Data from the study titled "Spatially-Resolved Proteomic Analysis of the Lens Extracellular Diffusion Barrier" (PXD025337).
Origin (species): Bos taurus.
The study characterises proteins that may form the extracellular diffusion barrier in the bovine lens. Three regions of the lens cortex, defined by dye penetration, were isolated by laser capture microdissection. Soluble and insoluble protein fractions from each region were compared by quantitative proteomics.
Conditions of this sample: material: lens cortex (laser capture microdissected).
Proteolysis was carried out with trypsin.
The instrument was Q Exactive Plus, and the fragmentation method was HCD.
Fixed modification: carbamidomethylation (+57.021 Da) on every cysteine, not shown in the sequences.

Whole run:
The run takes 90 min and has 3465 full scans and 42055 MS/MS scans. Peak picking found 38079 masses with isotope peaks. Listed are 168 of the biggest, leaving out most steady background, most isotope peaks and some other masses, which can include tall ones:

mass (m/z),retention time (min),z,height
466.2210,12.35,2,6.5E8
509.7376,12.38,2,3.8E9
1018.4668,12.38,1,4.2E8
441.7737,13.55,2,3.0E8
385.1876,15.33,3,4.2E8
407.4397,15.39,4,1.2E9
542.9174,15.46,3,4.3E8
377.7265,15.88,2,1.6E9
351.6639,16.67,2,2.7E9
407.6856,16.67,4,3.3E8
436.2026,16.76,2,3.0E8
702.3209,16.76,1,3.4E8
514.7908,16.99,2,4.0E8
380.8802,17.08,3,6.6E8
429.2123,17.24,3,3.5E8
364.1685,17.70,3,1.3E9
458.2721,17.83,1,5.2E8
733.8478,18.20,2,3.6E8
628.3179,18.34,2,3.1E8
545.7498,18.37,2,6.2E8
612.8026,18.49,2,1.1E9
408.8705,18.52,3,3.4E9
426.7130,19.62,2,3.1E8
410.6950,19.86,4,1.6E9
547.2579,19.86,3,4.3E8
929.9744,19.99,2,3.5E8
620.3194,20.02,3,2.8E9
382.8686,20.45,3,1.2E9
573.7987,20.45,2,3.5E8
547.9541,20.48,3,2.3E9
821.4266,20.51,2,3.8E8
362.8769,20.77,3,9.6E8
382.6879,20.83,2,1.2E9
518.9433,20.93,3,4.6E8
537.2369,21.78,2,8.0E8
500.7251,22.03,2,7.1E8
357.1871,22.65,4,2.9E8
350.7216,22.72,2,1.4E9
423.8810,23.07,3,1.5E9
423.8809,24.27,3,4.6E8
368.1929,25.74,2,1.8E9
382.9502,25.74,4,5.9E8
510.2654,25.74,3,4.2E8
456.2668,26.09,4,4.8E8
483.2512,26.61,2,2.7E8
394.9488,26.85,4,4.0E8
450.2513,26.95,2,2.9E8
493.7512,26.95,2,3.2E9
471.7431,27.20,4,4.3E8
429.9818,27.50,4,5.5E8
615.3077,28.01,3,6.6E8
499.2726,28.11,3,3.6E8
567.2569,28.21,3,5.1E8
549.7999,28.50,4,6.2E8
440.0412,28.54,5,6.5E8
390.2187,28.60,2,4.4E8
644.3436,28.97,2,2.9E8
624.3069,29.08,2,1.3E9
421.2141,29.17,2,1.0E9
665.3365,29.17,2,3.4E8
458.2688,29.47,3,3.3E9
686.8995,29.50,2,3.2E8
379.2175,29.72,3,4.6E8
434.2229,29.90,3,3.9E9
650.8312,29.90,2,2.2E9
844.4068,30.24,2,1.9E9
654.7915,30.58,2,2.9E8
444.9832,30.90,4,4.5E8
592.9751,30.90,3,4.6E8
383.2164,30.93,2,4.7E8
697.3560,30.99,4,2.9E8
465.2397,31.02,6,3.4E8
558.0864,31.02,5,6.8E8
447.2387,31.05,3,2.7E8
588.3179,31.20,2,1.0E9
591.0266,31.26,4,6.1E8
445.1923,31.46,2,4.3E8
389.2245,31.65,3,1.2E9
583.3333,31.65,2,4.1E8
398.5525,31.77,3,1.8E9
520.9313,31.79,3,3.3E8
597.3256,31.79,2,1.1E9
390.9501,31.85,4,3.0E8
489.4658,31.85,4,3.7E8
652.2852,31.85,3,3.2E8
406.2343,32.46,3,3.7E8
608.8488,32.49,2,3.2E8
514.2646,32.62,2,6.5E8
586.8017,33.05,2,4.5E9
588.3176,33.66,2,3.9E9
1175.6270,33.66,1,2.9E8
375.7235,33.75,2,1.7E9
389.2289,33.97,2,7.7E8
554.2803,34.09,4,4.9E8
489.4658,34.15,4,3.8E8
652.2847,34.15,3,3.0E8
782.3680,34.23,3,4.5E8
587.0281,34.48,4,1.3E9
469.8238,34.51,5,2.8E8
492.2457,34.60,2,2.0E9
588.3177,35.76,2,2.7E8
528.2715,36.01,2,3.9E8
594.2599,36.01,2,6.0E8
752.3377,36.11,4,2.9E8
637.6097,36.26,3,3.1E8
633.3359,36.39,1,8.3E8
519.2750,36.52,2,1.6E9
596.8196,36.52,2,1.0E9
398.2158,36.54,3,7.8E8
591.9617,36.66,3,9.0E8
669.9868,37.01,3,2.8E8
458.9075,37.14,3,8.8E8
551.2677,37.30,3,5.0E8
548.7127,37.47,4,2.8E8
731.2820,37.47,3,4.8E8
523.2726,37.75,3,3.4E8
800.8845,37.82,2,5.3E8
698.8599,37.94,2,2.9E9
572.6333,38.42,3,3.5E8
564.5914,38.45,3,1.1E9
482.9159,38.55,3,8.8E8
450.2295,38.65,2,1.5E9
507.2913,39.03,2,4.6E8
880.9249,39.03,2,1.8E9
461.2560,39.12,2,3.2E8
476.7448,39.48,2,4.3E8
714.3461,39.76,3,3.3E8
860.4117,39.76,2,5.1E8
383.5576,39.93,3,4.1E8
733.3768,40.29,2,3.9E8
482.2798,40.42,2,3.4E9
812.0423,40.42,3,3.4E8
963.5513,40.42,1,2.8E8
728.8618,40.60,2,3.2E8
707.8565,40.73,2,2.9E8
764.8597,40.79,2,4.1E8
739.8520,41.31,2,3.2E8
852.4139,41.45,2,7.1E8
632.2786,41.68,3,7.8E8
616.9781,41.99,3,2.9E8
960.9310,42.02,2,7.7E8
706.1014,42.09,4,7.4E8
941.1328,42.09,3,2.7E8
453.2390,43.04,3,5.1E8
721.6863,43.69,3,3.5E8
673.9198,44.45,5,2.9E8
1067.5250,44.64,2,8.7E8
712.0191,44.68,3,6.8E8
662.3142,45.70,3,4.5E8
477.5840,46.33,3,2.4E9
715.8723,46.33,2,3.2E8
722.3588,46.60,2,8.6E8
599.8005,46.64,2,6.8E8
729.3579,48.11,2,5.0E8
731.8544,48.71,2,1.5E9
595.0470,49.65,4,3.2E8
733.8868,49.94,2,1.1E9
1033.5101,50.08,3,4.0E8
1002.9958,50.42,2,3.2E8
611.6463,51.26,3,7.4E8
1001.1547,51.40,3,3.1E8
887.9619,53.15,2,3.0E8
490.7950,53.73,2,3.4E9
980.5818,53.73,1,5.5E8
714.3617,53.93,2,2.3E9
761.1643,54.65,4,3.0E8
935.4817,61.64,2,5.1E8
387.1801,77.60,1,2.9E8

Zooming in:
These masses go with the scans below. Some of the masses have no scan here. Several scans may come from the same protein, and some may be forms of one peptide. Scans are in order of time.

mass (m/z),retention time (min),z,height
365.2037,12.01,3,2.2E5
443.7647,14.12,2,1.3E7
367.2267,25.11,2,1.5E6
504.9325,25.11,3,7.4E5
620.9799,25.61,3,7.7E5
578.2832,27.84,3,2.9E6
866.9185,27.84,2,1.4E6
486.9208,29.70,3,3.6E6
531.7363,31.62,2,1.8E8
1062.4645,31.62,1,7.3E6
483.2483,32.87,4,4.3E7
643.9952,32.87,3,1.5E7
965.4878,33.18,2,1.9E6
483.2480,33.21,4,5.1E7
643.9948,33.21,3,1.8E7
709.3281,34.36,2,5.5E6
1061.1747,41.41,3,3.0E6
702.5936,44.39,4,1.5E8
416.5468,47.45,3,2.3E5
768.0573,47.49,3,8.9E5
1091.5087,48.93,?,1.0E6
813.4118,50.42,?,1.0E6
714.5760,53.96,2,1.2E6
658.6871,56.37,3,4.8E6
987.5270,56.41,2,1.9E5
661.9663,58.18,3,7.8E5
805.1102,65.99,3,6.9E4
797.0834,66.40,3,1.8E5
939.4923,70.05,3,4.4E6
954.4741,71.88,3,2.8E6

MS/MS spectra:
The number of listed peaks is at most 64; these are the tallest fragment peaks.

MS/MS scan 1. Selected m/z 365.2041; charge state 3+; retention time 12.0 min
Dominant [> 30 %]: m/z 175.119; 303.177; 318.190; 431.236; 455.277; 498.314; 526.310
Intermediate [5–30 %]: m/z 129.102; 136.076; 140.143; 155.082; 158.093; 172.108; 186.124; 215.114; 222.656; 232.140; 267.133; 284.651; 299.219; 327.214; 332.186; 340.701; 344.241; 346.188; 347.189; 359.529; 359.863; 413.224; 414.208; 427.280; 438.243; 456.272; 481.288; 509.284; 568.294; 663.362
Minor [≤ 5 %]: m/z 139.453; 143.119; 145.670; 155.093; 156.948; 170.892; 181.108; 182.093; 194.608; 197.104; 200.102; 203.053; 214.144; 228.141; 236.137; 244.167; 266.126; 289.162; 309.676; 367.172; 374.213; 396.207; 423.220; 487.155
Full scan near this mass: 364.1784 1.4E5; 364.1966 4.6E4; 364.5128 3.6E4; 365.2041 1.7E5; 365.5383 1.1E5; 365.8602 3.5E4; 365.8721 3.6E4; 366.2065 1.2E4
Fragment matches: 175.119: y(1) +R, 232.140: y(2) +G, 303.177: y(3) +A, 431.236: y(4) +Q, 568.294: y(5) +H, 284.651: y(5)++, 327.214: b(3) +RGL, 455.277: b(4) +Q, 228.141: b(4)++, 526.310: b(5) +A, 663.362: b(6) +H, 332.186: b(6)++, 158.093: y(1)-NH3, 215.114: y(2)-NH3, 413.224: y(4)-H2O, 414.208: y(4)-NH3, 197.104: b(2)-NH3, 438.243: b(4)-NH3, 509.284: b(5)-NH3, 423.220: b(8)-NH3++, 299.219: a(3), 427.280: a(4), 498.314: a(5), 359.529: prec-NH3+++, 172.108: internal QA-CO, 200.102: internal QA, 266.126: internal HQ
Proposed sequence: RGLQAHQAGR (confident, 99%)
Protein: Mitochondrial inner membrane protein Mpv17 (MPV17, Q2KIN6)

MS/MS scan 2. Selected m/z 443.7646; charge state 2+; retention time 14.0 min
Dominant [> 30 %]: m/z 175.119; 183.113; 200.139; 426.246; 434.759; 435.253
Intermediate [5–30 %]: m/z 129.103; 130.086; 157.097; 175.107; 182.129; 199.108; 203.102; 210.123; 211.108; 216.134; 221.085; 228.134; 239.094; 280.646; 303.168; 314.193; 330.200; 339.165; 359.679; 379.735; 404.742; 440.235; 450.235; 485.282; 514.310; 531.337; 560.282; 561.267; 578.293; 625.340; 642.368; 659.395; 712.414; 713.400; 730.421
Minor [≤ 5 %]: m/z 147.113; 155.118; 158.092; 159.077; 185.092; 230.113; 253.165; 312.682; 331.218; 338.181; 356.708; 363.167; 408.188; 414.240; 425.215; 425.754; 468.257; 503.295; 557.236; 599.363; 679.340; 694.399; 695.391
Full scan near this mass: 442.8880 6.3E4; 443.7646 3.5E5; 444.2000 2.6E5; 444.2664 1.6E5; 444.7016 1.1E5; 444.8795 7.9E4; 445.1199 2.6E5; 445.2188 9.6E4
Fragment matches: 175.119: y(1) +R, 331.218: y(2) +R, 531.337: y(4) +SI, 659.395: y(5) +Q, 330.200: y(5)++, 379.735: y(6)++ +V, 228.134: b(2) +QV, 712.414: b(6), 356.708: b(6)++, 158.092: y(1)-NH3, 314.193: y(2)-NH3, 514.310: y(4)-NH3, 642.368: y(5)-NH3, 210.123: b(2)-H2O, 211.108: b(2)-NH3, 338.181: b(3)-H2O, 339.165: b(3)-NH3, 425.215: b(4)-H2O, 694.399: b(6)-H2O, 695.391: b(6)-NH3, 200.139: a(2), 434.759: prec-H2O++, 435.253: prec-NH3++, 485.282: internal QSIR
Proposed sequence: QVQSIRR (confident, 98%)
Protein: Beta-crystallin A4 (CRYBA4, P11842)

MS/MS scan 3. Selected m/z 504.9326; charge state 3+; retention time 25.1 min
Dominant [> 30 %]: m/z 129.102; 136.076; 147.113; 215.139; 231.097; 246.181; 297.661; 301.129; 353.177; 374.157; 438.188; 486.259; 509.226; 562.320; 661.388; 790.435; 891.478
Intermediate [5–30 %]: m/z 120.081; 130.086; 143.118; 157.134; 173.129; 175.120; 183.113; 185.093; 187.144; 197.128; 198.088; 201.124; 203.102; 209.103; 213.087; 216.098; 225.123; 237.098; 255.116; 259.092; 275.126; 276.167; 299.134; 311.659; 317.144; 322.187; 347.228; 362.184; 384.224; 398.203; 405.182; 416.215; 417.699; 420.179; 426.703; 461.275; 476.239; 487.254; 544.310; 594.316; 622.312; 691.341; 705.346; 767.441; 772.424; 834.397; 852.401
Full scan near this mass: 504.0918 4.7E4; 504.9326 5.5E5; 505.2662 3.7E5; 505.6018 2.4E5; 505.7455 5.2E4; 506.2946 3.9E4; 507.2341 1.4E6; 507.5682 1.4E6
Fragment matches: 147.113: y(1) +K, 246.181: y(2) +V, 347.228: y(3) +T, 461.275: y(4) +N, 562.320: y(5) +T, 661.388: y(6) +V, 790.435: y(7) +E, 891.478: y(8) +T, 301.129: b(2) +YH, 438.188: b(3) +H, 509.226: b(4) +A, 255.116: b(4)++, 622.312: b(5) +I, 311.659: b(5)++, 362.184: b(6)++ +T, 852.401: b(7) +E, 426.703: b(7)++, 476.239: b(8)++ +V, 129.102: y(1)-H2O, 130.086: y(1)-NH3, 544.310: y(5)-H2O, 772.424: y(7)-H2O, 420.179: b(3)-H2O, 705.346: b(6)-H2O, 353.177: b(6)-H2O++, 834.397: b(7)-H2O, 417.699: b(7)-H2O++, 594.316: a(5), 173.129: internal VT-CO, 183.113: internal VT-H2O, 187.144: internal IT-CO, 197.128: internal IT-H2O, 198.088: internal TN-H2O, 201.124: internal VT, 203.102: internal TE-CO, 209.103: internal HA, 213.087: internal TE-H2O, 215.139: internal IT, 216.098: internal TN, 231.097: internal TE, 275.126: internal HH, 299.134: internal TNT-H2O, 317.144: internal TNT, 322.187: internal HAI, 416.215: internal VTNT, 136.076: Imm-Y
Proposed sequence: YHHAITEVTNTVK (confident, 99%)
Protein: ADP-ribosyltransferase 4 (SMCO3, E1BAP9)

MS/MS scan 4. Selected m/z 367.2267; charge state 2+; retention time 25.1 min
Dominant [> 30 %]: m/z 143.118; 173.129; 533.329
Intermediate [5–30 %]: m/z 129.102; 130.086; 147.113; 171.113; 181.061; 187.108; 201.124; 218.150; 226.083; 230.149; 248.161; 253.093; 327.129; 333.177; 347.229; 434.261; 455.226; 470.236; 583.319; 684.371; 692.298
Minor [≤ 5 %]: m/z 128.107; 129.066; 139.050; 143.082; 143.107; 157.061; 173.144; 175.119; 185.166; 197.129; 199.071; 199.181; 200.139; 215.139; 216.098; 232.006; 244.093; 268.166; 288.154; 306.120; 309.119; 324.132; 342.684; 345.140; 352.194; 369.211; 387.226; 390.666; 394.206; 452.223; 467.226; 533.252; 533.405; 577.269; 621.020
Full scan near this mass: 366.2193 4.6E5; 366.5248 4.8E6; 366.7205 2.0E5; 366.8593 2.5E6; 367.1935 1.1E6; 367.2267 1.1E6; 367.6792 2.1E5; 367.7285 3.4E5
Fragment matches: 147.113: y(1) +K, 248.161: y(2) +T, 347.229: y(3) +V, 434.261: y(4) +S, 533.329: y(5) +V, 201.124: b(2) +SL, 387.226: b(4) +VS, 129.102: y(1)-H2O, 130.086: y(1)-NH3, 230.149: y(2)-H2O, 369.211: b(4)-H2O, 173.129: a(2), 187.108: internal VS, 288.154: internal SVT
Proposed sequence: SLVSVTK (leaning, 80%)
Protein: Heat shock protein HSP 90-beta (HSP90AB1, Q76LV1), if the peptide is right
Likely co-fragmented peptide: GLENTLHDAK (3+, m/z 366.53): 171.113: b(2), 218.150: y(2), 333.177: y(3), 470.236: y(4), 583.319: y(5), 684.371: y(6)

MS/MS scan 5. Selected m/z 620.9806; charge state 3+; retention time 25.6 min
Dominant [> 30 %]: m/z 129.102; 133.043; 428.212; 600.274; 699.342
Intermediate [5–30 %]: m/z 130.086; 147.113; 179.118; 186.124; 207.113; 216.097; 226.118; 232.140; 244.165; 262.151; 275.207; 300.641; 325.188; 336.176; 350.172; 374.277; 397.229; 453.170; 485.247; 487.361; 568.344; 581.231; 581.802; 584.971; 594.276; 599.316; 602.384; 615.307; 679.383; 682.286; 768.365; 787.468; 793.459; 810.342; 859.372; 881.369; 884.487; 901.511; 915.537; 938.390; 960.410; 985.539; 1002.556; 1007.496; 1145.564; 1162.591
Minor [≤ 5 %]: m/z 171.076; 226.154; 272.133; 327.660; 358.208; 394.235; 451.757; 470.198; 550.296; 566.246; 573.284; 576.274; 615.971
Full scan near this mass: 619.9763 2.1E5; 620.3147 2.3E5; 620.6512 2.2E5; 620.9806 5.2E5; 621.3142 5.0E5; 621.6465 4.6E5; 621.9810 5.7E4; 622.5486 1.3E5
Fragment matches: 147.113: y(1) +K, 275.207: y(2) +K, 374.277: y(3) +V, 487.361: y(4) +L, 602.384: y(5) +D, 787.468: y(7) +GQ, 394.235: y(7)++, 901.511: y(8) +N, 1002.556: y(9) +T, 1162.591: y(10) +C, 581.802: y(10)++, 272.133: b(2) +DR, 485.247: b(4) +VN, 600.274: b(5) +D, 300.641: b(5)++, 699.342: b(6) +V, 350.172: b(6)++, 859.372: b(7) +C, 960.410: b(8) +T, 566.246: b(10)++ +NG, 129.102: y(1)-H2O, 130.086: y(1)-NH3, 884.487: y(8)-NH3, 985.539: y(9)-NH3, 1145.564: y(10)-NH3, 573.284: y(10)-NH3++, 615.307: prec-NH3+++, 216.097: internal TN, 428.212: internal VNDV, 133.043: Imm-C(cam)
Proposed sequence: DRVNDVCTNGQDLVKK (confident, 99%)
Protein: Spectrin alpha chain, non-erythrocytic 1 (SPTAN1, A0A3Q1N827)

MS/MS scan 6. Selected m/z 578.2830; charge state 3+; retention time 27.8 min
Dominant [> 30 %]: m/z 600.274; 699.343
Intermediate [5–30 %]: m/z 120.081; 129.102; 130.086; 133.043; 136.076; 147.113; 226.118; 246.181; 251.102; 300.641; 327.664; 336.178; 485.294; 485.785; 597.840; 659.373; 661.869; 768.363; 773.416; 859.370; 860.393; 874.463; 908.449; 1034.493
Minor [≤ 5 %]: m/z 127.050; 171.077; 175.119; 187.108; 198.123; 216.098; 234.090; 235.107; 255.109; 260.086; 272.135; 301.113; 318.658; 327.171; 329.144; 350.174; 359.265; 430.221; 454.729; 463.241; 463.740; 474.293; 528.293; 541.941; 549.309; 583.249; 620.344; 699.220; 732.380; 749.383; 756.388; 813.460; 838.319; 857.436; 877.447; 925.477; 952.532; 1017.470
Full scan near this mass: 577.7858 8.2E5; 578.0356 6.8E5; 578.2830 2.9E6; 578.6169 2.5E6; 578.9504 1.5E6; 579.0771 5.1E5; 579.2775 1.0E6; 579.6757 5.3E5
Against scan 5, this peptide measures about 128.09 Da lighter. Recurring here: that scan's b(2), b(5), b(5)++, b(6), b(6)++, b(7) and y(1). Shifted by that mass: scan 5's y(3) to 246.181 (y(2) here), y(4) to 359.265 (y(3) here), y(5) to 474.293 (y(4) here), y(7) to 659.373 (y(6) here), y(8) to 773.416 (y(7) here).
Fragment matches: 147.113: y(1) +K, 246.181: y(2) +V, 359.265: y(3) +L, 474.293: y(4) +D, 659.373: y(6) +GQ, 773.416: y(7) +N, 874.463: y(8) +T, 1034.493: y(9) +C, 272.135: b(2) +DR, 600.274: b(5) +VND, 300.641: b(5)++, 699.343: b(6) +V, 350.174: b(6)++, 859.370: b(7) +C, 129.102: y(1)-H2O, 130.086: y(1)-NH3, 756.388: y(7)-NH3, 857.436: y(8)-NH3, 1017.470: y(9)-NH3, 255.109: b(2)-NH3, 583.249: b(5)-NH3, 216.098: internal TN, 301.113: internal GQD, 329.144: internal VND, 133.043: Imm-C(cam)
Proposed sequence: DRVNDVCTNGQDLVK (confident, 99%)
Protein: Spectrin alpha chain, non-erythrocytic 1 (SPTAN1, A0A3Q1N827)

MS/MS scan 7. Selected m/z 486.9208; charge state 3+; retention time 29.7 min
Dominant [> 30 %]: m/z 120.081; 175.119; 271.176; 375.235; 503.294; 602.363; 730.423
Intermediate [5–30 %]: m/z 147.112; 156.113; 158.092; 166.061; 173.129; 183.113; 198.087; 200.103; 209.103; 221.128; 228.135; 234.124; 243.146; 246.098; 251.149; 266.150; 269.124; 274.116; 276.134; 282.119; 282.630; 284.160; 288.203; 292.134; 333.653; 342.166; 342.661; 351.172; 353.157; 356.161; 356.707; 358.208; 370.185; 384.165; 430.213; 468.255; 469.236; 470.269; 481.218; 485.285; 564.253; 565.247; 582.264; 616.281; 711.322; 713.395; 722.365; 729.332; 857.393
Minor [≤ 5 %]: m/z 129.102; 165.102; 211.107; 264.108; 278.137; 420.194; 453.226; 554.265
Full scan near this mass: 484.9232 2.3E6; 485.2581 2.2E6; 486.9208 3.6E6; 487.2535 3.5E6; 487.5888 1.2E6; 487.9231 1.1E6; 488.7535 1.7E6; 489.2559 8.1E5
Fragment matches: 175.119: y(1) +R, 288.203: y(2) +I, 375.235: y(3) +S, 503.294: y(4) +Q, 602.363: y(5) +V, 730.423: y(6) +Q, 282.119: b(3) +GSH, 353.157: b(4) +A, 481.218: b(5) +Q, 582.264: b(6) +T, 729.332: b(7) +F, 857.393: b(8) +Q, 158.092: y(1)-NH3, 271.176: y(2)-NH3, 358.208: y(3)-NH3, 485.285: y(4)-H2O, 243.146: y(4)-H2O++, 713.395: y(6)-NH3, 356.707: y(6)-H2O++, 264.108: b(3)-H2O, 564.253: b(6)-H2O, 282.630: b(6)-H2O++, 711.322: b(7)-H2O, 356.161: b(7)-H2O++, 420.194: b(8)-H2O++, 554.265: a(6), 200.103: internal AQ, 209.103: internal HA, 228.135: internal QV, 276.134: internal FQ, 120.081: Imm-F
Proposed sequence: GSHAQTFQVQSIR (confident, 99%)
Protein: Beta-crystallin A4 (CRYBA4, P11842)

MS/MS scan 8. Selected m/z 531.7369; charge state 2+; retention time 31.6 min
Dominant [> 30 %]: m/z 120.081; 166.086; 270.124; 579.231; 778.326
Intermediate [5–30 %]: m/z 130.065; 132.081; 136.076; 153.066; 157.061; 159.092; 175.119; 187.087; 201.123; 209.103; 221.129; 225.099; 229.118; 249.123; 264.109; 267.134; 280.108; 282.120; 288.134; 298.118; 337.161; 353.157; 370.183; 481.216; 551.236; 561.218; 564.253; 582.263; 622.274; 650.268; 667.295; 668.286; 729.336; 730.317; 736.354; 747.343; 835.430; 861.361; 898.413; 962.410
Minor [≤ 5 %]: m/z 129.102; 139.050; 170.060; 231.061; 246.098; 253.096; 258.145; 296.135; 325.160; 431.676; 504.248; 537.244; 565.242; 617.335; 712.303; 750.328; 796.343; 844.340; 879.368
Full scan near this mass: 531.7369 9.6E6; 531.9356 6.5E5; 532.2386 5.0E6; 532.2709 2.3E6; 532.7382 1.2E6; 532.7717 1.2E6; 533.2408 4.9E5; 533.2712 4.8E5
Fragment matches: 166.086: y(1) +F, 267.134: y(2) +T, 747.343: y(7), 668.286: b(6), 796.343: b(7) +Q, 249.123: y(2)-H2O, 729.336: y(7)-H2O, 730.317: y(7)-NH3, 298.118: b(2)-H2O, 579.231: b(5)-H2O, 650.268: b(6)-H2O, 778.326: b(7)-H2O, 879.368: b(8)-H2O, 288.134: a(2), 209.103: internal HA, 225.099: internal SH, 264.109: internal GSH-H2O, 282.120: internal GSH, 296.135: internal SHA, 337.161: internal HAQ, 353.157: internal GSHA, 120.081: Imm-F, 159.092: Imm-W
Proposed sequence: EWGSHAQTF (confident, 99%)
Protein: Beta-crystallin A4 (CRYBA4, P11842)

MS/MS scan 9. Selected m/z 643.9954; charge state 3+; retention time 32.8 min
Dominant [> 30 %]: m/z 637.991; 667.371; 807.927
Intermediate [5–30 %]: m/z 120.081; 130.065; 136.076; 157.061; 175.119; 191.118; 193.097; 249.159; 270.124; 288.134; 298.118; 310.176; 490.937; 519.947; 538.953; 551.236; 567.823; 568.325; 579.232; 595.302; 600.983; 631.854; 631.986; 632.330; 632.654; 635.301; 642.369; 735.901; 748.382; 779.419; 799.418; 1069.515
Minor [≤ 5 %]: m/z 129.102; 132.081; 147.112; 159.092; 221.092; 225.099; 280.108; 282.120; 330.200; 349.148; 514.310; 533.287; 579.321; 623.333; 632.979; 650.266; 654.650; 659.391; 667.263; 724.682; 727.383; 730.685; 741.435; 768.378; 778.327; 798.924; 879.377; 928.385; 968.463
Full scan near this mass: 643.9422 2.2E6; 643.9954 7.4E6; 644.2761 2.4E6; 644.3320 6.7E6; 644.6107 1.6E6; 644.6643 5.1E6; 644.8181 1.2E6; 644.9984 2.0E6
Compared with scan 2, the neutral mass is about 1043.45 Da heavier. The peaks in common include scan 2's y(1), y(5) and y(5)++.
Fragment matches: 175.119: y(1) +R, 659.391: y(5), 330.200: y(5)++, 567.823: y(9)++, 631.854: y(10)++ +Q, 667.371: y(11)++ +A, 735.901: y(12)++ +H, 779.419: y(13)++ +S, 519.947: y(13)+++, 807.927: y(14)++ +G, 538.953: y(14)+++, 600.983: y(15)+++ +W, 514.310: y(4)-NH3, 642.369: y(5)-NH3, 741.435: y(6)-NH3, 623.333: y(10)-NH3++, 727.383: y(12)-NH3++, 798.924: y(14)-H2O++, 799.418: y(14)-NH3++, 298.118: b(2)-H2O, 579.232: b(5)-H2O, 650.266: b(6)-H2O, 778.327: b(7)-H2O, 879.377: b(8)-H2O, 288.134: a(2), 637.991: prec-H2O+++, 225.099: internal SH, 282.120: internal GSH, 120.081: Imm-F, 159.092: Imm-W, 568.325: y(9)++ iso1
Proposed sequence: EWGSHAQTFQVQSIRR (confident, 99%)
Protein: Beta-crystallin A4 (CRYBA4, P11842)

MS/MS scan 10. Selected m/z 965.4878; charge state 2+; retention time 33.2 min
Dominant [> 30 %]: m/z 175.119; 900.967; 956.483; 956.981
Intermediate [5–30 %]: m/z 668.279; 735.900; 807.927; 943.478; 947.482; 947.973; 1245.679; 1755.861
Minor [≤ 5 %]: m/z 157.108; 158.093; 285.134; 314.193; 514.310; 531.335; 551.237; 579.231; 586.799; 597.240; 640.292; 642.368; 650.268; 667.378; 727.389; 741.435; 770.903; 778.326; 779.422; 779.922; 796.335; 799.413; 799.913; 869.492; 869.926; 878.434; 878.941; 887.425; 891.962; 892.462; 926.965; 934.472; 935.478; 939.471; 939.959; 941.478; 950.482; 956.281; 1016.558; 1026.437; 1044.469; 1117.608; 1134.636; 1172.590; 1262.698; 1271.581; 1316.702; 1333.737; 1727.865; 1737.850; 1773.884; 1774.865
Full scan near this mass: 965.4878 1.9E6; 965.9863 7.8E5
Same neutral mass as scan 9, in a different charge state and at about the same time. Shared peaks include scan 9's y(1), y(11)++, y(12)++, y(13)++ and y(14)++.
Fragment matches: 175.119: y(1) +R, 531.335: y(4) +SIR, 1134.636: y(9), 1262.698: y(10) +Q, 1333.737: y(11) +A, 667.378: y(11)++, 735.900: y(12)++ +H, 779.422: y(13)++ +S, 807.927: y(14)++ +G, 900.967: y(15)++ +W, 597.240: b(5), 668.279: b(6) +A, 796.335: b(7) +Q, 1271.581: b(11), 1755.861: b(15), 878.434: b(15)++, 157.108: y(1)-H2O, 158.093: y(1)-NH3, 314.193: y(2)-NH3, 514.310: y(4)-NH3, 642.368: y(5)-NH3, 741.435: y(6)-NH3, 869.492: y(7)-NH3, 1016.558: y(8)-NH3, 1117.608: y(9)-NH3, 1245.679: y(10)-NH3, 1316.702: y(11)-NH3, 727.389: y(12)-NH3++, 770.903: y(13)-NH3++, 799.413: y(14)-NH3++, 891.962: y(15)-H2O++, 892.462: y(15)-NH3++, 579.231: b(5)-H2O, 650.268: b(6)-H2O, 778.326: b(7)-H2O, 1026.437: b(9)-H2O, 1737.850: b(15)-H2O, 869.926: b(15)-NH3++, 1727.865: a(15), 956.483: prec-H2O++, 956.981: prec-NH3++, 799.913: y(14)-NH3++ iso1, 878.941: b(15)++ iso1
Proposed sequence: EWGSHAQTFQVQSIRR (confident, 99%)
Protein: Beta-crystallin A4 (CRYBA4, P11842)

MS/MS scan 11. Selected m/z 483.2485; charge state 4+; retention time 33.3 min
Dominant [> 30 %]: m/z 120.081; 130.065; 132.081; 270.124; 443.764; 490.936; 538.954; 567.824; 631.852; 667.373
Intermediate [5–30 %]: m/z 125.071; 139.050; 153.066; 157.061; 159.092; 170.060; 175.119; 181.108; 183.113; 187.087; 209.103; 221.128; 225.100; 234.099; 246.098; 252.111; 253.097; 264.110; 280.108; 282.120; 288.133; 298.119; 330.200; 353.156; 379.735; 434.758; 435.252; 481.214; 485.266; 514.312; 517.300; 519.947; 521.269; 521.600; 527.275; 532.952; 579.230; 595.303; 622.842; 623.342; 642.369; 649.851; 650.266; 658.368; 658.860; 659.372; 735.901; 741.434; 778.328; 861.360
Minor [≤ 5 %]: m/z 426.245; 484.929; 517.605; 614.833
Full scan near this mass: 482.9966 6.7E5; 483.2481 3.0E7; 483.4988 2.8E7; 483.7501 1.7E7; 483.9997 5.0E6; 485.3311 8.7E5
The same neutral mass as scan 9, in a different charge state. Shared peaks include scan 9's y(1), y(5)++, y(9)++, y(10)++, y(11)++, y(12)++, y(13)+++ and y(14)+++.
Fragment matches: 175.119: y(1) +R, 330.200: y(5)++, 379.735: y(6)++ +V, 443.764: y(7)++ +Q, 517.300: y(8)++ +F, 567.824: y(9)++ +T, 631.852: y(10)++ +Q, 667.373: y(11)++ +A, 735.901: y(12)++ +H, 490.936: y(12)+++, 519.947: y(13)+++ +S, 538.954: y(14)+++ +G, 514.312: y(4)-NH3, 642.369: y(5)-NH3, 741.434: y(6)-NH3, 434.758: y(7)-H2O++, 435.252: y(7)-NH3++, 622.842: y(10)-H2O++, 623.342: y(10)-NH3++, 658.368: y(11)-H2O++, 658.860: y(11)-NH3++, 298.119: b(2)-H2O, 579.230: b(5)-H2O, 650.266: b(6)-H2O, 778.328: b(7)-H2O, 288.133: a(2), 181.108: internal HA-CO, 209.103: internal HA, 225.100: internal SH, 264.110: internal GSH-H2O, 282.120: internal GSH, 353.156: internal GSHA, 120.081: Imm-F, 159.092: Imm-W
Proposed sequence: EWGSHAQTFQVQSIRR (confident, 99%)
Protein: Beta-crystallin A4 (CRYBA4, P11842)

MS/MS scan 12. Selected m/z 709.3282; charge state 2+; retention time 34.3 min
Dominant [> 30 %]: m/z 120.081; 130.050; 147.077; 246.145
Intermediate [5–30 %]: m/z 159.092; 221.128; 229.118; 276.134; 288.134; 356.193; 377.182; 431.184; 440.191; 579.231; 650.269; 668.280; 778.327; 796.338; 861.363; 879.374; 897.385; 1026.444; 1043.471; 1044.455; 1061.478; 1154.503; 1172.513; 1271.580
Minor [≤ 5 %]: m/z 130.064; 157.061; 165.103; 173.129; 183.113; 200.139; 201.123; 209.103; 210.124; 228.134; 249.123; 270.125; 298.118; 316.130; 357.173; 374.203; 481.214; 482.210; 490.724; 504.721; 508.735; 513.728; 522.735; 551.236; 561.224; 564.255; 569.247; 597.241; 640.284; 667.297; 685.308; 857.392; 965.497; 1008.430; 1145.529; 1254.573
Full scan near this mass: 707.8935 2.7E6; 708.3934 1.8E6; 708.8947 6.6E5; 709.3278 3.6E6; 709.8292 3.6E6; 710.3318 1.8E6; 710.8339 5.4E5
Against scan 10, the neutral mass is about 512.32 Da lighter. The peaks in common include that scan's b(5), b(6), b(7) and b(11).
Fragment matches: 147.077: y(1) +Q, 246.145: y(2) +V, 374.203: y(3) +Q, 316.130: b(2) +EW, 597.241: b(5) +GSH, 668.280: b(6) +A, 796.338: b(7) +Q, 897.385: b(8) +T, 1044.455: b(9) +F, 522.735: b(9)++, 1172.513: b(10) +Q, 1271.580: b(11) +V, 130.050: y(1)-NH3, 228.134: y(2)-H2O, 229.118: y(2)-NH3, 356.193: y(3)-H2O, 357.173: y(3)-NH3, 298.118: b(2)-H2O, 579.231: b(5)-H2O, 650.269: b(6)-H2O, 778.327: b(7)-H2O, 879.374: b(8)-H2O, 440.191: b(8)-H2O++, 1026.444: b(9)-H2O, 513.728: b(9)-H2O++, 1154.503: b(10)-H2O, 288.134: a(2), 569.247: a(5), 640.284: a(6), 209.103: internal HA, 221.128: internal TF-CO, 249.123: internal TF, 276.134: internal FQ, 377.182: internal QTF, 120.081: Imm-F, 159.092: Imm-W
Proposed sequence: EWGSHAQTFQVQ (confident, 99%)
Protein: Beta-crystallin A4 (CRYBA4, P11842)

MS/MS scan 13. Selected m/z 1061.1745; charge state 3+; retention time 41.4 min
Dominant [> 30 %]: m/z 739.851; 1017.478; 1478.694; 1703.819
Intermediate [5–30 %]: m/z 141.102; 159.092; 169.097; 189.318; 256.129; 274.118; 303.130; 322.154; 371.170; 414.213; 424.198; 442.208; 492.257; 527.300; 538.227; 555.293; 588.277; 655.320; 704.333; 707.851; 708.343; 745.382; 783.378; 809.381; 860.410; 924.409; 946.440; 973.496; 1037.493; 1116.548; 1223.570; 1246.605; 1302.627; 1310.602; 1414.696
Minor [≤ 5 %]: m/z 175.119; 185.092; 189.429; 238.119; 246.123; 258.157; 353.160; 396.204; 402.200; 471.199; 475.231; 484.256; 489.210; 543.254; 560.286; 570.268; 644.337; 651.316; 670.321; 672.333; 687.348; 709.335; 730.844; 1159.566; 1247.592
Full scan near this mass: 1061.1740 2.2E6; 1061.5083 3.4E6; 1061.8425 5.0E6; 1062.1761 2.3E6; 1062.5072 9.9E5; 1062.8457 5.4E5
Fragment matches: none made
Proposed sequence: unknown

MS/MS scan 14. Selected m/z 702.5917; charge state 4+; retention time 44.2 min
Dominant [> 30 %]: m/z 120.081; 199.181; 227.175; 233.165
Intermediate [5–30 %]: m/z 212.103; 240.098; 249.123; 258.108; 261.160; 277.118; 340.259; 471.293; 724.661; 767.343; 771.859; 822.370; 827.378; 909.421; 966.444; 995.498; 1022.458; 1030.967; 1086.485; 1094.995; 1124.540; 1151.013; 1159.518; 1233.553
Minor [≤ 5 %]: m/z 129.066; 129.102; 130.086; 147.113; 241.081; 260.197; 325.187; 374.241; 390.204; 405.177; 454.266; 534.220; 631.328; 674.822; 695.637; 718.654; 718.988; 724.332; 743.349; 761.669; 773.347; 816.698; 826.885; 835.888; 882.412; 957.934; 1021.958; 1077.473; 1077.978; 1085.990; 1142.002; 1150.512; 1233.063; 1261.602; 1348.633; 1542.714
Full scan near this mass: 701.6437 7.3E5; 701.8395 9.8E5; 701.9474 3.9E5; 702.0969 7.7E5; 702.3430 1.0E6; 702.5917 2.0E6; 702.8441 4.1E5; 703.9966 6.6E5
Fragment matches: none made
Proposed sequence: not identified

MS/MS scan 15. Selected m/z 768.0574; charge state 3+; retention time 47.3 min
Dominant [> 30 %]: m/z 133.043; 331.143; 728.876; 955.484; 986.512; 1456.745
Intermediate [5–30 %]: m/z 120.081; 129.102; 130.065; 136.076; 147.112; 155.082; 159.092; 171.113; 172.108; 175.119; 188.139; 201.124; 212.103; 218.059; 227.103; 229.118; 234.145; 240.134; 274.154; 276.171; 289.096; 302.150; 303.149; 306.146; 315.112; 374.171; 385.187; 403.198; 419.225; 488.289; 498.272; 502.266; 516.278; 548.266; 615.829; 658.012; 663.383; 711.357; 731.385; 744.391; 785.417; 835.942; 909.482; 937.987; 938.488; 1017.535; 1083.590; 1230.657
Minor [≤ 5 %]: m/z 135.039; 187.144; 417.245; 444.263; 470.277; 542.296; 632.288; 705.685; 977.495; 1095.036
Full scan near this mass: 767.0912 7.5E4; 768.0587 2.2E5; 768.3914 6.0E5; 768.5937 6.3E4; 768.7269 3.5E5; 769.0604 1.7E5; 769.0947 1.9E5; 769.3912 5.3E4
Fragment matches: 147.112: y(1) +K, 234.145: y(2) +S, 419.225: y(5) +GGA, 548.266: y(6) +E, 744.391: y(8) +PV, 955.484: y(10) +PN, 1083.590: y(11) +K, 542.296: y(11)++, 1230.657: y(12) +F, 615.829: y(12)++, 1456.745: y(14) +PE, 728.876: y(14)++, 785.417: y(15)++ +L, 835.942: y(16)++ +T, 909.482: y(17)++ +F, 937.987: y(18)++ +G, 986.512: y(19)++ +P, 658.012: y(19)+++, 711.357: y(20)+++ +C, 1095.036: y(21)++ +G, 171.113: b(2) +LG, 331.143: b(3) +C, 632.288: b(6) +PGF, 129.102: y(1)-H2O, 303.149: a(3), 155.082: internal PG, 201.124: internal VE-CO, 212.103: internal PN, 218.059: internal GC, 227.103: internal PE, 229.118: internal VE, 276.171: internal FK, 302.150: internal PGF, 306.146: internal GFT, 315.112: internal GCP, 374.171: internal PEF, 403.198: internal PGFT, 502.266: internal PEFK, 120.081: Imm-F, 133.043: Imm-C(cam), 938.488: y(18)++ iso1
Proposed sequence: LGCPGFTLPEFKPNPVEGGASK (confident, 99%)
Protein: Glutamate--cysteine ligase (GCLC, A0A3Q1MN33)

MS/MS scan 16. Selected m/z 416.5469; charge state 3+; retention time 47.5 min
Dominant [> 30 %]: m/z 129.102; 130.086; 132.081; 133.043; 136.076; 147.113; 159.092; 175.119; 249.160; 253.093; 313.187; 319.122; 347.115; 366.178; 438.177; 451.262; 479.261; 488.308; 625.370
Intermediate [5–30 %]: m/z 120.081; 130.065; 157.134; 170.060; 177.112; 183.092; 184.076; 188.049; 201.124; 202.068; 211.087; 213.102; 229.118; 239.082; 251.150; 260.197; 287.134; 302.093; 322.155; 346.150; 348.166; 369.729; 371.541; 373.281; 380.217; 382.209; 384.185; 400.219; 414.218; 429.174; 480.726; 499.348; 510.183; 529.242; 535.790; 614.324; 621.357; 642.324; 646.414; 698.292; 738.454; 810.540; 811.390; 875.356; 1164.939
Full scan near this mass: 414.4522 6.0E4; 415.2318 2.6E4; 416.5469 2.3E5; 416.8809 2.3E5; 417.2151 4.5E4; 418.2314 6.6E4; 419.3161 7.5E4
Fragment matches: 147.113: y(1) +K, 260.197: y(2) +L, 373.281: y(3) +L, 488.308: y(4) +D, 625.370: y(5) +H, 313.187: y(5)++, 738.454: y(6) +I, 369.729: y(6)++, 451.262: y(7)++ +Y, 347.115: b(2) +CW, 510.183: b(3) +Y, 875.356: b(6) +IHD, 438.177: b(6)++, 129.102: y(1)-H2O, 130.086: y(1)-NH3, 535.790: y(8)-NH3++, 429.174: b(6)-H2O++, 133.043: a(1), 319.122: a(2), 201.124: internal DL-CO, 229.118: internal DL, 251.150: internal IH, 253.093: internal HD, 366.178: internal IHD, 479.261: internal IHDL, 529.242: internal YIHD, 136.076: Imm-Y, 159.092: Imm-W
Proposed sequence: CWYIHDLLK (confident, 99%)
Protein: Ubiquitin-fold modifier-conjugating enzyme 1 (UFC1, Q5E953)

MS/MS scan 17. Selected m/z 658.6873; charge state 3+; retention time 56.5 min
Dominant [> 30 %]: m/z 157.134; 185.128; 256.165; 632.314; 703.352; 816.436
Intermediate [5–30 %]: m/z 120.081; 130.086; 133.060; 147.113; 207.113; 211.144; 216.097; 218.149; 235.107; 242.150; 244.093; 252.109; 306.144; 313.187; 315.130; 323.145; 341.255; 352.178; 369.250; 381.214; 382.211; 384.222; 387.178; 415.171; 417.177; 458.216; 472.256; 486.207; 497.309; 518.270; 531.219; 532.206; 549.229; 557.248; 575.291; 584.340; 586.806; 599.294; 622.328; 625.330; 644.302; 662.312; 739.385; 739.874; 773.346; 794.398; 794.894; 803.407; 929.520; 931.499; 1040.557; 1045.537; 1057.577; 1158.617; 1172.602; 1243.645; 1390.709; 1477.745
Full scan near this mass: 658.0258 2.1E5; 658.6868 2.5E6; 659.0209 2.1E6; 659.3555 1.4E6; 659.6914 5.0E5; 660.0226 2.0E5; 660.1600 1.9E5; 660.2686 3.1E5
Fragment matches: 147.113: y(1) +K, 218.149: y(2) +A, 381.214: y(3) +Y, 518.270: y(4) +H, 575.291: y(5) +G, 632.314: y(6) +G, 703.352: y(7) +A, 352.178: y(7)++, 816.436: y(8) +I, 929.520: y(9) +L, 1057.577: y(10) +Q, 1172.602: y(11) +D, 586.806: y(11)++, 1243.645: y(12) +A, 622.328: y(12)++, 1390.709: y(13) +F, 1477.745: y(14) +S, 803.407: y(15)++ +Q, 185.128: b(2) +IA, 256.165: b(3) +A, 369.250: b(4) +L, 497.309: b(5) +Q, 584.340: b(6) +S, 1045.537: b(10), 1158.617: b(11) +L, 130.086: y(1)-NH3, 1040.557: y(10)-NH3, 794.398: y(15)-H2O++, 794.894: y(15)-NH3++, 157.134: a(2), 341.255: a(4), 207.113: internal SF-CO, 216.097: internal QS, 235.107: internal SF, 242.150: internal LQ, 244.093: internal DQ, 252.109: internal GGH, 306.144: internal SFA, 313.187: internal ALQ, 315.130: internal ADQ, 323.145: internal AGGH, 384.222: internal AALQ, 415.171: internal GGHY, 120.081: Imm-F
Proposed sequence: IAALQSFADQLIAGGHYAK (confident, 99%)
Protein: Spectrin alpha chain, non-erythrocytic 1 (SPTAN1, A0A3Q1N827)

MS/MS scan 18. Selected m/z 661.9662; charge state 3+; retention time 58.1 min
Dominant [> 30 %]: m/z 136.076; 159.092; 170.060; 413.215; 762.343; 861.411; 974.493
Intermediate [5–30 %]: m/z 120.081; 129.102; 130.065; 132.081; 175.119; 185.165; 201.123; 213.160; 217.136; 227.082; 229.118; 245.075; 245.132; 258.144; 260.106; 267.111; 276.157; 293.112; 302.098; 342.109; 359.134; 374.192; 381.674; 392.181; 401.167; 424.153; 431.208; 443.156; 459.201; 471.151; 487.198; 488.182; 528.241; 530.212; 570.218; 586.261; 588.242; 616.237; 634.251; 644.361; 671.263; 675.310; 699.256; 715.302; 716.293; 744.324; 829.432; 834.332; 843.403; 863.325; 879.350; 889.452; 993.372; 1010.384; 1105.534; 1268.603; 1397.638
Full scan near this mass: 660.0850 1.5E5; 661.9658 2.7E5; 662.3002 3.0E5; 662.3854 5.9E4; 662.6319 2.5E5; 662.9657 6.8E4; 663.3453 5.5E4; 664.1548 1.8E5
Fragment matches: 276.157: y(2) +EK, 413.215: y(3) +H, 528.241: y(4) +D, 675.310: y(5) +F, 762.343: y(6) +S, 381.674: y(6)++, 861.411: y(7) +V, 431.208: y(7)++, 974.493: y(8) +L, 1105.534: y(9) +M, 1268.603: y(10) +Y, 1397.638: y(11) +E, 359.134: b(3) +WGD, 488.182: b(4) +E, 716.293: b(6) +VE, 879.350: b(7) +Y, 1010.384: b(8) +M, 129.102: y(1)-H2O, 258.144: y(2)-H2O, 744.324: y(6)-H2O, 843.403: y(7)-H2O, 185.165: internal LV-CO, 201.123: internal EV-CO, 213.160: internal LV, 217.136: internal ML-CO, 229.118: internal EV, 245.075: internal DE, 245.132: internal ML, 293.112: internal EY, 302.098: internal GDE, 392.181: internal VEY, 401.167: internal GDEV, 424.153: internal EYM, 120.081: Imm-F, 136.076: Imm-Y, 159.092: Imm-W
Proposed sequence: WGDEVEYMLVSFDHEK (confident, 99%)
Protein: Glutamate--cysteine ligase (GCLC, A0A3Q1MN33)

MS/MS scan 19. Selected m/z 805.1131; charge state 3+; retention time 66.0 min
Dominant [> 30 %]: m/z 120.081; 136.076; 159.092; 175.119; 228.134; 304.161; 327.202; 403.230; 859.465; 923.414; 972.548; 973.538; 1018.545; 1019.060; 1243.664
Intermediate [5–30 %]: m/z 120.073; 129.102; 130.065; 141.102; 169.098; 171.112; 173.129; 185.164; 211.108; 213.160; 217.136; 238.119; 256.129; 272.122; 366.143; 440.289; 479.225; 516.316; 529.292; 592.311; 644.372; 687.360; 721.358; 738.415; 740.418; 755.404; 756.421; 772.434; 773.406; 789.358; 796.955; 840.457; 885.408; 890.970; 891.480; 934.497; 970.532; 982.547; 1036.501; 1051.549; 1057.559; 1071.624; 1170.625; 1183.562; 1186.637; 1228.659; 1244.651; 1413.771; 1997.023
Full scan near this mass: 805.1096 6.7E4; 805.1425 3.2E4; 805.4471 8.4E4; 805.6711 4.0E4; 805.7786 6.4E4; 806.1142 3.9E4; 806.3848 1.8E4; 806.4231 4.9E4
Fragment matches: 175.119: y(1) +R, 304.161: y(2) +E, 403.230: y(3) +V, 516.316: y(4) +L, 644.372: y(5) +Q, 772.434: y(6) +Q, 859.465: y(7) +S, 972.548: y(8) +I, 1071.624: y(9) +V, 1186.637: y(10) +D, 1243.664: y(11) +G, 1413.771: y(13) +GL, 228.134: b(2) +VQ, 327.202: b(3) +V, 440.289: b(4) +L, 756.421: b(8), 1057.559: b(11) +LMG, 755.404: y(6)-NH3, 211.108: b(2)-NH3, 738.415: b(8)-H2O, 982.547: b(10)-H2O, 171.112: internal GL, 185.164: internal VL-CO, 213.160: internal VL, 272.122: internal GDV
Proposed sequence: VQVLTAGSLMGLGDVISQQLVER (confident, 99%)
Protein: Mitochondrial inner membrane protein Mpv17 (MPV17, Q2KIN6)

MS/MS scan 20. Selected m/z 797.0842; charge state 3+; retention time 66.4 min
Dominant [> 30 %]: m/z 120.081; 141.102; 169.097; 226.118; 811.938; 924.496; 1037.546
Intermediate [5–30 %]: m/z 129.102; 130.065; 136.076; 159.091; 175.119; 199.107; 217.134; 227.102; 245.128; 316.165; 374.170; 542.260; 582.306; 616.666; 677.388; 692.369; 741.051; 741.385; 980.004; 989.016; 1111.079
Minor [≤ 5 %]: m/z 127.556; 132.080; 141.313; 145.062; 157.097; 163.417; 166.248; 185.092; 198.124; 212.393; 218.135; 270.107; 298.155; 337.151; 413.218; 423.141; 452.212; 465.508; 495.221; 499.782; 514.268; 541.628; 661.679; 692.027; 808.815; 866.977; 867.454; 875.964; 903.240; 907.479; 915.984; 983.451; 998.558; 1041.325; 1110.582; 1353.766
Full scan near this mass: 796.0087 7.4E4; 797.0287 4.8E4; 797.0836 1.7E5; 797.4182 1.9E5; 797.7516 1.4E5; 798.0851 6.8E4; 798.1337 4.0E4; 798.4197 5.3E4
Fragment matches: 175.119: y(1) +R, 582.306: y(4) +PFY, 998.558: y(7) +IFR, 499.782: y(7)++, 1353.766: y(10) +LIE, 677.388: y(10)++, 811.938: y(13)++ +PGD, 875.964: y(14)++ +Q, 924.496: y(15)++ +P, 989.016: y(16)++ +E, 1037.546: y(17)++ +P, 692.027: y(17)+++, 1111.079: y(18)++ +F, 741.051: y(18)+++, 169.097: b(2) +AP, 316.165: b(3) +F, 413.218: b(4) +P, 542.260: b(5) +E, 1110.582: y(8)-NH3, 867.454: y(14)-NH3++, 915.984: y(15)-NH3++, 980.004: y(16)-H2O++, 298.155: b(3)-H2O, 141.102: a(2), 514.268: a(5), 198.124: internal PQ-CO, 199.107: internal PE-CO, 217.134: internal PF-CO, 226.118: internal PQ, 227.102: internal PE, 245.128: internal PF, 270.107: internal PGD, 374.170: internal FPE, 452.212: internal PEPQ, 495.221: internal PQPGD, 120.081: Imm-F, 136.076: Imm-Y, 741.385: y(18)+++ iso1
Proposed sequence: APFPEPQPGDLIEIFRPFYR (confident, 99%)
Protein: Phospholipase A2, group XVI (PLA2G16, A0AAA9TQ11)

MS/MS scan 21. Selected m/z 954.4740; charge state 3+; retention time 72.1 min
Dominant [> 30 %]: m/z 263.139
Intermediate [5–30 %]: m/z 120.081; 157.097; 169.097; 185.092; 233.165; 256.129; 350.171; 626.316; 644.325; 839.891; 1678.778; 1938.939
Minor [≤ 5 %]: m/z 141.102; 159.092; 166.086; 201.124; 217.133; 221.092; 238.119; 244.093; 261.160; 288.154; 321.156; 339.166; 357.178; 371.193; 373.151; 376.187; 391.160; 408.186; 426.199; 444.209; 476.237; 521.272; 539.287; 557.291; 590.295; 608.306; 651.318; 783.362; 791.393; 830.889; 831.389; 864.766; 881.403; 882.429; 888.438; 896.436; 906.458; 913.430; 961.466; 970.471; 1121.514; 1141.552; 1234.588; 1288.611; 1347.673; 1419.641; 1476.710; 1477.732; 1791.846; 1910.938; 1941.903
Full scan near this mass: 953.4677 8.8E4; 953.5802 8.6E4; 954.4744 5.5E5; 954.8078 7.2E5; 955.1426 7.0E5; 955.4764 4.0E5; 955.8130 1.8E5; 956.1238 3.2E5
Fragment matches: 476.237: y(9)++, 791.393: y(16)++, 1678.778: y(17) +P, 839.891: y(17)++, 185.092: b(2) +SP, 357.178: y(7)-H2O++, 830.889: y(17)-H2O++, 831.389: y(17)-NH3++, 376.187: b(7)-H2O++, 1141.552: b(24)-H2O++, 157.097: a(2), 120.081: Imm-F
Proposed sequence: SPFRGSHGGLPSPASSGSQIYGDGSISPR isolated at M+3 (tentative, 40%) or DQSPPSGSTTRGLPHAPSSGPAGRGEAQR isolated at M+3 (doubtful, 15%)
The evidence is split between these peptides.
Protein: Methyl-CpG-binding domain protein 5 (MBD5, A0AAA9TYM6), if the peptide is right

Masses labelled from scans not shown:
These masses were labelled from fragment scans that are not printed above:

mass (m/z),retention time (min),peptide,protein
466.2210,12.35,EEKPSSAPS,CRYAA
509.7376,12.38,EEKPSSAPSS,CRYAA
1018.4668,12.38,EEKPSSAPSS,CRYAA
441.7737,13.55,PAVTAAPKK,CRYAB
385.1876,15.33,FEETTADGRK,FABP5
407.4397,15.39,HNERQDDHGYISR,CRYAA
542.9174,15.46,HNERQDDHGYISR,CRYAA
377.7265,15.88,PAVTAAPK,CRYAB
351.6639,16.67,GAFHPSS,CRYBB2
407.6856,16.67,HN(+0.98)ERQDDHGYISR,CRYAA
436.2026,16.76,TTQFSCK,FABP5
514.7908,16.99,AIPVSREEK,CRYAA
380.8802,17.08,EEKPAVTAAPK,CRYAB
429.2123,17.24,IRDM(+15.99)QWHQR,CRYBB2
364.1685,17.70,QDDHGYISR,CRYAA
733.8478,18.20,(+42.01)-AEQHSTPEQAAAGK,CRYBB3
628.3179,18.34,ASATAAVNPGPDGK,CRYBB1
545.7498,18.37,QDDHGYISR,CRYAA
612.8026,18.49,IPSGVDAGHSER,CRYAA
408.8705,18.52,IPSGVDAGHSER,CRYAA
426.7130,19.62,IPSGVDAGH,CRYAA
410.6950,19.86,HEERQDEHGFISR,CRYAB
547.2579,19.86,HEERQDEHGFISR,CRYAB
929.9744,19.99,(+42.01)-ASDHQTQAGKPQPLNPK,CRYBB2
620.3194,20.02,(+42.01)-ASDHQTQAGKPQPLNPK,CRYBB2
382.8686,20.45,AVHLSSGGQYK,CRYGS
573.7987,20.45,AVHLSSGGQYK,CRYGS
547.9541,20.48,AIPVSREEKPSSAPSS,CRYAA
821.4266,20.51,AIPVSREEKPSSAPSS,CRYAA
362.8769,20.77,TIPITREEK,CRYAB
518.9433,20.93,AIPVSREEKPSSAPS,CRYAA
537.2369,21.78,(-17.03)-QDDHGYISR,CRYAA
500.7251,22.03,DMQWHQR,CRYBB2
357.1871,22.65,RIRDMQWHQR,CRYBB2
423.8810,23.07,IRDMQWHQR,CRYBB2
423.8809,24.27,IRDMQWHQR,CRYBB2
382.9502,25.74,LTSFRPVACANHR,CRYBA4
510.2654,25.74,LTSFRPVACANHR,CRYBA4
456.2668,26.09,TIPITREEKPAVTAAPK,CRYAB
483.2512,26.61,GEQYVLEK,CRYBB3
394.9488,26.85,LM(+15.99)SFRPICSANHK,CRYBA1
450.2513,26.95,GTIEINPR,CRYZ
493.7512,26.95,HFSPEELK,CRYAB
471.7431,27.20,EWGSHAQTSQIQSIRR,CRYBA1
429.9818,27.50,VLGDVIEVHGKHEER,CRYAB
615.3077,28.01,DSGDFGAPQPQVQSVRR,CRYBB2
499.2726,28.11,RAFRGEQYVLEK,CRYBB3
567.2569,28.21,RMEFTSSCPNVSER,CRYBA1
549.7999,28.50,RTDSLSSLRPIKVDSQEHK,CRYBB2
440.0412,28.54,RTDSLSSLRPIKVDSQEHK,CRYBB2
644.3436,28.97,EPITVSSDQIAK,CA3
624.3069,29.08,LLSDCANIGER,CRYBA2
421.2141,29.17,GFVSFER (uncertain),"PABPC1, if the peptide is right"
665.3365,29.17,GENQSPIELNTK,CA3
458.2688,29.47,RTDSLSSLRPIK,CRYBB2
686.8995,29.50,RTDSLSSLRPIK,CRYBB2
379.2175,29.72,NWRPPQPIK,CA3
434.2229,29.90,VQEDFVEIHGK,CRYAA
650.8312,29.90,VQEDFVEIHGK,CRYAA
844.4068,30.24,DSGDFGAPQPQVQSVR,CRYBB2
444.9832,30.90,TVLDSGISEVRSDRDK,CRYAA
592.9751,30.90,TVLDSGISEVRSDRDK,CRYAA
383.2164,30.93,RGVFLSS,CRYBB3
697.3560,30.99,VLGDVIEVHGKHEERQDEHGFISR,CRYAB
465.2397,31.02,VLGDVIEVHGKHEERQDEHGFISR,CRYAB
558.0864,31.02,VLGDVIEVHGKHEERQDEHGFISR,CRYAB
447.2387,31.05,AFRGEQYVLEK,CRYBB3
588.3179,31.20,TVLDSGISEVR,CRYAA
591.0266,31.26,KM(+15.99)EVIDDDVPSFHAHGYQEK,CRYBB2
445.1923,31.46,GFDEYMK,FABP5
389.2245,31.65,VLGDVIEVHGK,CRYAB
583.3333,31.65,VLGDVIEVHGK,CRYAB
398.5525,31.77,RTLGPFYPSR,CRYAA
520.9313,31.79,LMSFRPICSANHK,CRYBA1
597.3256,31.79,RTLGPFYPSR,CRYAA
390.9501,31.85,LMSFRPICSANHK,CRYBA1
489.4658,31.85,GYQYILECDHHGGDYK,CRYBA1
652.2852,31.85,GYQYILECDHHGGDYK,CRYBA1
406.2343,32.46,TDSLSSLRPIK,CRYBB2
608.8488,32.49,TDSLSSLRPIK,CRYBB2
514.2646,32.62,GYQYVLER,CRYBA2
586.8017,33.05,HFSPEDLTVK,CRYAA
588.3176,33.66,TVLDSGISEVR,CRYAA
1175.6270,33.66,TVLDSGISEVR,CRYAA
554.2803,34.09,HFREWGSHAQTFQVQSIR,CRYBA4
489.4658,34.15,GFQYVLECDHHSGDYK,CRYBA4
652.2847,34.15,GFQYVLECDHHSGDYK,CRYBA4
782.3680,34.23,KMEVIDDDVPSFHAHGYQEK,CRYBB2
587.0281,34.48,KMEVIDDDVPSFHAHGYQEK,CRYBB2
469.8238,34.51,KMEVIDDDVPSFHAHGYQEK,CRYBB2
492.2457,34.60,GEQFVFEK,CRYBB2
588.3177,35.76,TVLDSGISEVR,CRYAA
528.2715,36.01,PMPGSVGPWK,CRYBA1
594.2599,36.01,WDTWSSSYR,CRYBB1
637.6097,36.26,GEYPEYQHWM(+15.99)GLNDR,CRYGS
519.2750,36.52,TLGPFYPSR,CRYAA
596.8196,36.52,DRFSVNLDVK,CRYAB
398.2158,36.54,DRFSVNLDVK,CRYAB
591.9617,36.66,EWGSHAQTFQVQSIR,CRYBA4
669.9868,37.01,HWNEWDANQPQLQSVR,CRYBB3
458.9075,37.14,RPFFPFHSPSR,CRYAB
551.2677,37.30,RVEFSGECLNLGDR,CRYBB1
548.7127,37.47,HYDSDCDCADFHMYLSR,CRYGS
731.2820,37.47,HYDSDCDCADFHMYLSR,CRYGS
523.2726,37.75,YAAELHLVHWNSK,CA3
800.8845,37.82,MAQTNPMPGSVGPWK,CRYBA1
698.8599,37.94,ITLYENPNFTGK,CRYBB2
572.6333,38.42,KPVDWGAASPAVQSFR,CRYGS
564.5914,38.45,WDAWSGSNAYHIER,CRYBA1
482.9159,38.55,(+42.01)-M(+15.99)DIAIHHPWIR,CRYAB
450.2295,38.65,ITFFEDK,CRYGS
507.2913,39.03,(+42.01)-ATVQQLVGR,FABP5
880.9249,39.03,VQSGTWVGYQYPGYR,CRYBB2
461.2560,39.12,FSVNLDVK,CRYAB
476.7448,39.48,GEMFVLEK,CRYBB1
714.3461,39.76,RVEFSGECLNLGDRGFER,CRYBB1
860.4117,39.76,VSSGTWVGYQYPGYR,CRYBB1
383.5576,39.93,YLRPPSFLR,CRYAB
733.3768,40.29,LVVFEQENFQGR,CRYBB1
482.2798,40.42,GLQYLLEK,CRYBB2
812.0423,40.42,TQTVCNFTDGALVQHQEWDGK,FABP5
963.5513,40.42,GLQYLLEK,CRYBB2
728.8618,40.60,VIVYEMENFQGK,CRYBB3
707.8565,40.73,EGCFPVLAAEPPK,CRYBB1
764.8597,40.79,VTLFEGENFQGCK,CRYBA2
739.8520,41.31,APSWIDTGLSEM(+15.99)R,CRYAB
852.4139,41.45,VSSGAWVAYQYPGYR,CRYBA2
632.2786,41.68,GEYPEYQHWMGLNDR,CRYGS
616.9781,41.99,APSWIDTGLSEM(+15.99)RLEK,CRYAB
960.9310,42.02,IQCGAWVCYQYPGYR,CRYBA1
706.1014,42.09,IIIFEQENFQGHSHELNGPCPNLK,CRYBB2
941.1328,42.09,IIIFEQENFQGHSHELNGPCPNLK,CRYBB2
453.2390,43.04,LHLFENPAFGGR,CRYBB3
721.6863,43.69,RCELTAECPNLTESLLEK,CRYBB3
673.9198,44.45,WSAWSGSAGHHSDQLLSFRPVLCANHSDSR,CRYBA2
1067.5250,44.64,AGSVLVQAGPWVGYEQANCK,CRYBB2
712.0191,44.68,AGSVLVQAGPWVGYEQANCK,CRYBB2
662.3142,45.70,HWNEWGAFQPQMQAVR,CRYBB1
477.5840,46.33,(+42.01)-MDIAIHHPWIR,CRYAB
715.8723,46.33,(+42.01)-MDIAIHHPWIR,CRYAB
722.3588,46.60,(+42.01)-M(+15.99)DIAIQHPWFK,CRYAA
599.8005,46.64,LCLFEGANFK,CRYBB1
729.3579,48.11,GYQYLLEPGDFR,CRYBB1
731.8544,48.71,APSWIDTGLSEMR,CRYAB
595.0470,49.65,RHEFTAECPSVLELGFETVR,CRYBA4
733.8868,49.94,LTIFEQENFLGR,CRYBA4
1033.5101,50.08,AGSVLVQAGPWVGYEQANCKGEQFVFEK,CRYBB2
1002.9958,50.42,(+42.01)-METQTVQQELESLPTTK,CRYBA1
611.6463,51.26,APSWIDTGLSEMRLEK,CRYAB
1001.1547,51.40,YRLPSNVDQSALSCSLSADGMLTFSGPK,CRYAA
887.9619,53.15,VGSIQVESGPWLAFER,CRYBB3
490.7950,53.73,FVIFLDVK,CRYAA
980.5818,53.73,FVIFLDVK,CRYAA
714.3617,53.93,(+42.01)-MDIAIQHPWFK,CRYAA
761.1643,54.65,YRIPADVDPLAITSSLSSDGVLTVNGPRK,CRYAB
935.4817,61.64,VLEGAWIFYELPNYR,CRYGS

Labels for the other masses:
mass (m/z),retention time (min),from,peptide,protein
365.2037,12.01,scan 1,RGLQAHQAGR,MPV17
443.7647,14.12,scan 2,QVQSIRR,CRYBA4
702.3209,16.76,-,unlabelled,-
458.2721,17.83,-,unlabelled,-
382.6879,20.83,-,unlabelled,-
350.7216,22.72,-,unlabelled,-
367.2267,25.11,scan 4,SLVSVTK (uncertain),"HSP90AB1, if the peptide is right"
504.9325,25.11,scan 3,YHHAITEVTNTVK,SMCO3
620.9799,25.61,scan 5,DRVNDVCTNGQDLVKK,SPTAN1
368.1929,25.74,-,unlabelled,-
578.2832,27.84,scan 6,DRVNDVCTNGQDLVK,SPTAN1
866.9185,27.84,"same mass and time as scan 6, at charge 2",DRVNDVCTNGQDLVK,SPTAN1
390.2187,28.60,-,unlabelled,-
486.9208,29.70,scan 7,GSHAQTFQVQSIR,CRYBA4
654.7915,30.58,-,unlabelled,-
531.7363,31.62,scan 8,EWGSHAQTF,CRYBA4
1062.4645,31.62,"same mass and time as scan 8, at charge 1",EWGSHAQTF,CRYBA4
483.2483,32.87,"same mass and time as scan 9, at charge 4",EWGSHAQTFQVQSIRR,CRYBA4
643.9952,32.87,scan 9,EWGSHAQTFQVQSIRR,CRYBA4
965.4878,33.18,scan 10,EWGSHAQTFQVQSIRR,CRYBA4
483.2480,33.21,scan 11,EWGSHAQTFQVQSIRR,CRYBA4
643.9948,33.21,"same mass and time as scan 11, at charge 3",EWGSHAQTFQVQSIRR,CRYBA4
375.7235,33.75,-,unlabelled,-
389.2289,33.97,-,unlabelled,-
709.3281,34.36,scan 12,EWGSHAQTFQVQ,CRYBA4
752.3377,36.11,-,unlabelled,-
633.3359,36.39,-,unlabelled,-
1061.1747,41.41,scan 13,unlabelled,-
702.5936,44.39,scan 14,unlabelled,-
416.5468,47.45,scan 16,CWYIHDLLK,UFC1
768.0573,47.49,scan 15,LGCPGFTLPEFKPNPVEGGASK,GCLC
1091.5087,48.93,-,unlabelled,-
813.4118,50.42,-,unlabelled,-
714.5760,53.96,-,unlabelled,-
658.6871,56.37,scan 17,IAALQSFADQLIAGGHYAK,SPTAN1
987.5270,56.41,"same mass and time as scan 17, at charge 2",IAALQSFADQLIAGGHYAK,SPTAN1
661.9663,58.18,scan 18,WGDEVEYMLVSFDHEK,GCLC
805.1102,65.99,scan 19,VQVLTAGSLMGLGDVISQQLVER,MPV17
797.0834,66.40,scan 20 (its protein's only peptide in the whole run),APFPEPQPGDLIEIFRPFYR,PLA2G16 (rests on one peptide)
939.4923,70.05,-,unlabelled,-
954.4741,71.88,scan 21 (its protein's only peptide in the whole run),SPFRGSHGGLPSPASSGSQIYGDGSISPR isolated at M+3 (only a guess),"MBD5, if the peptide is right (rests on one peptide)"
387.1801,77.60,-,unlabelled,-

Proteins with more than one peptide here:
- Scans 1 and 19: 2 peptides of Mitochondrial inner membrane protein Mpv17 (MPV17, Q2KIN6). These scans cover residues 18-50 of its 176 residues.
- Scans 2, 7, 8, 9, 10, 11 and 12: 5 peptides of Beta-crystallin A4 (CRYBA4, P11842). These scans cover residues 192-207 of its 210 residues.
- Scans 5, 6 and 17: 3 peptides of Spectrin alpha chain, non-erythrocytic 1 (SPTAN1, A0A3Q1N827). These scans cover residues 1501-1519 and 1929-1944 of its 2498 residues.
- Scans 15 and 18: 2 peptides of Glutamate--cysteine ligase (GCLC, A0A3Q1MN33). These scans cover residues 47-62 and 156-177 of its 644 residues.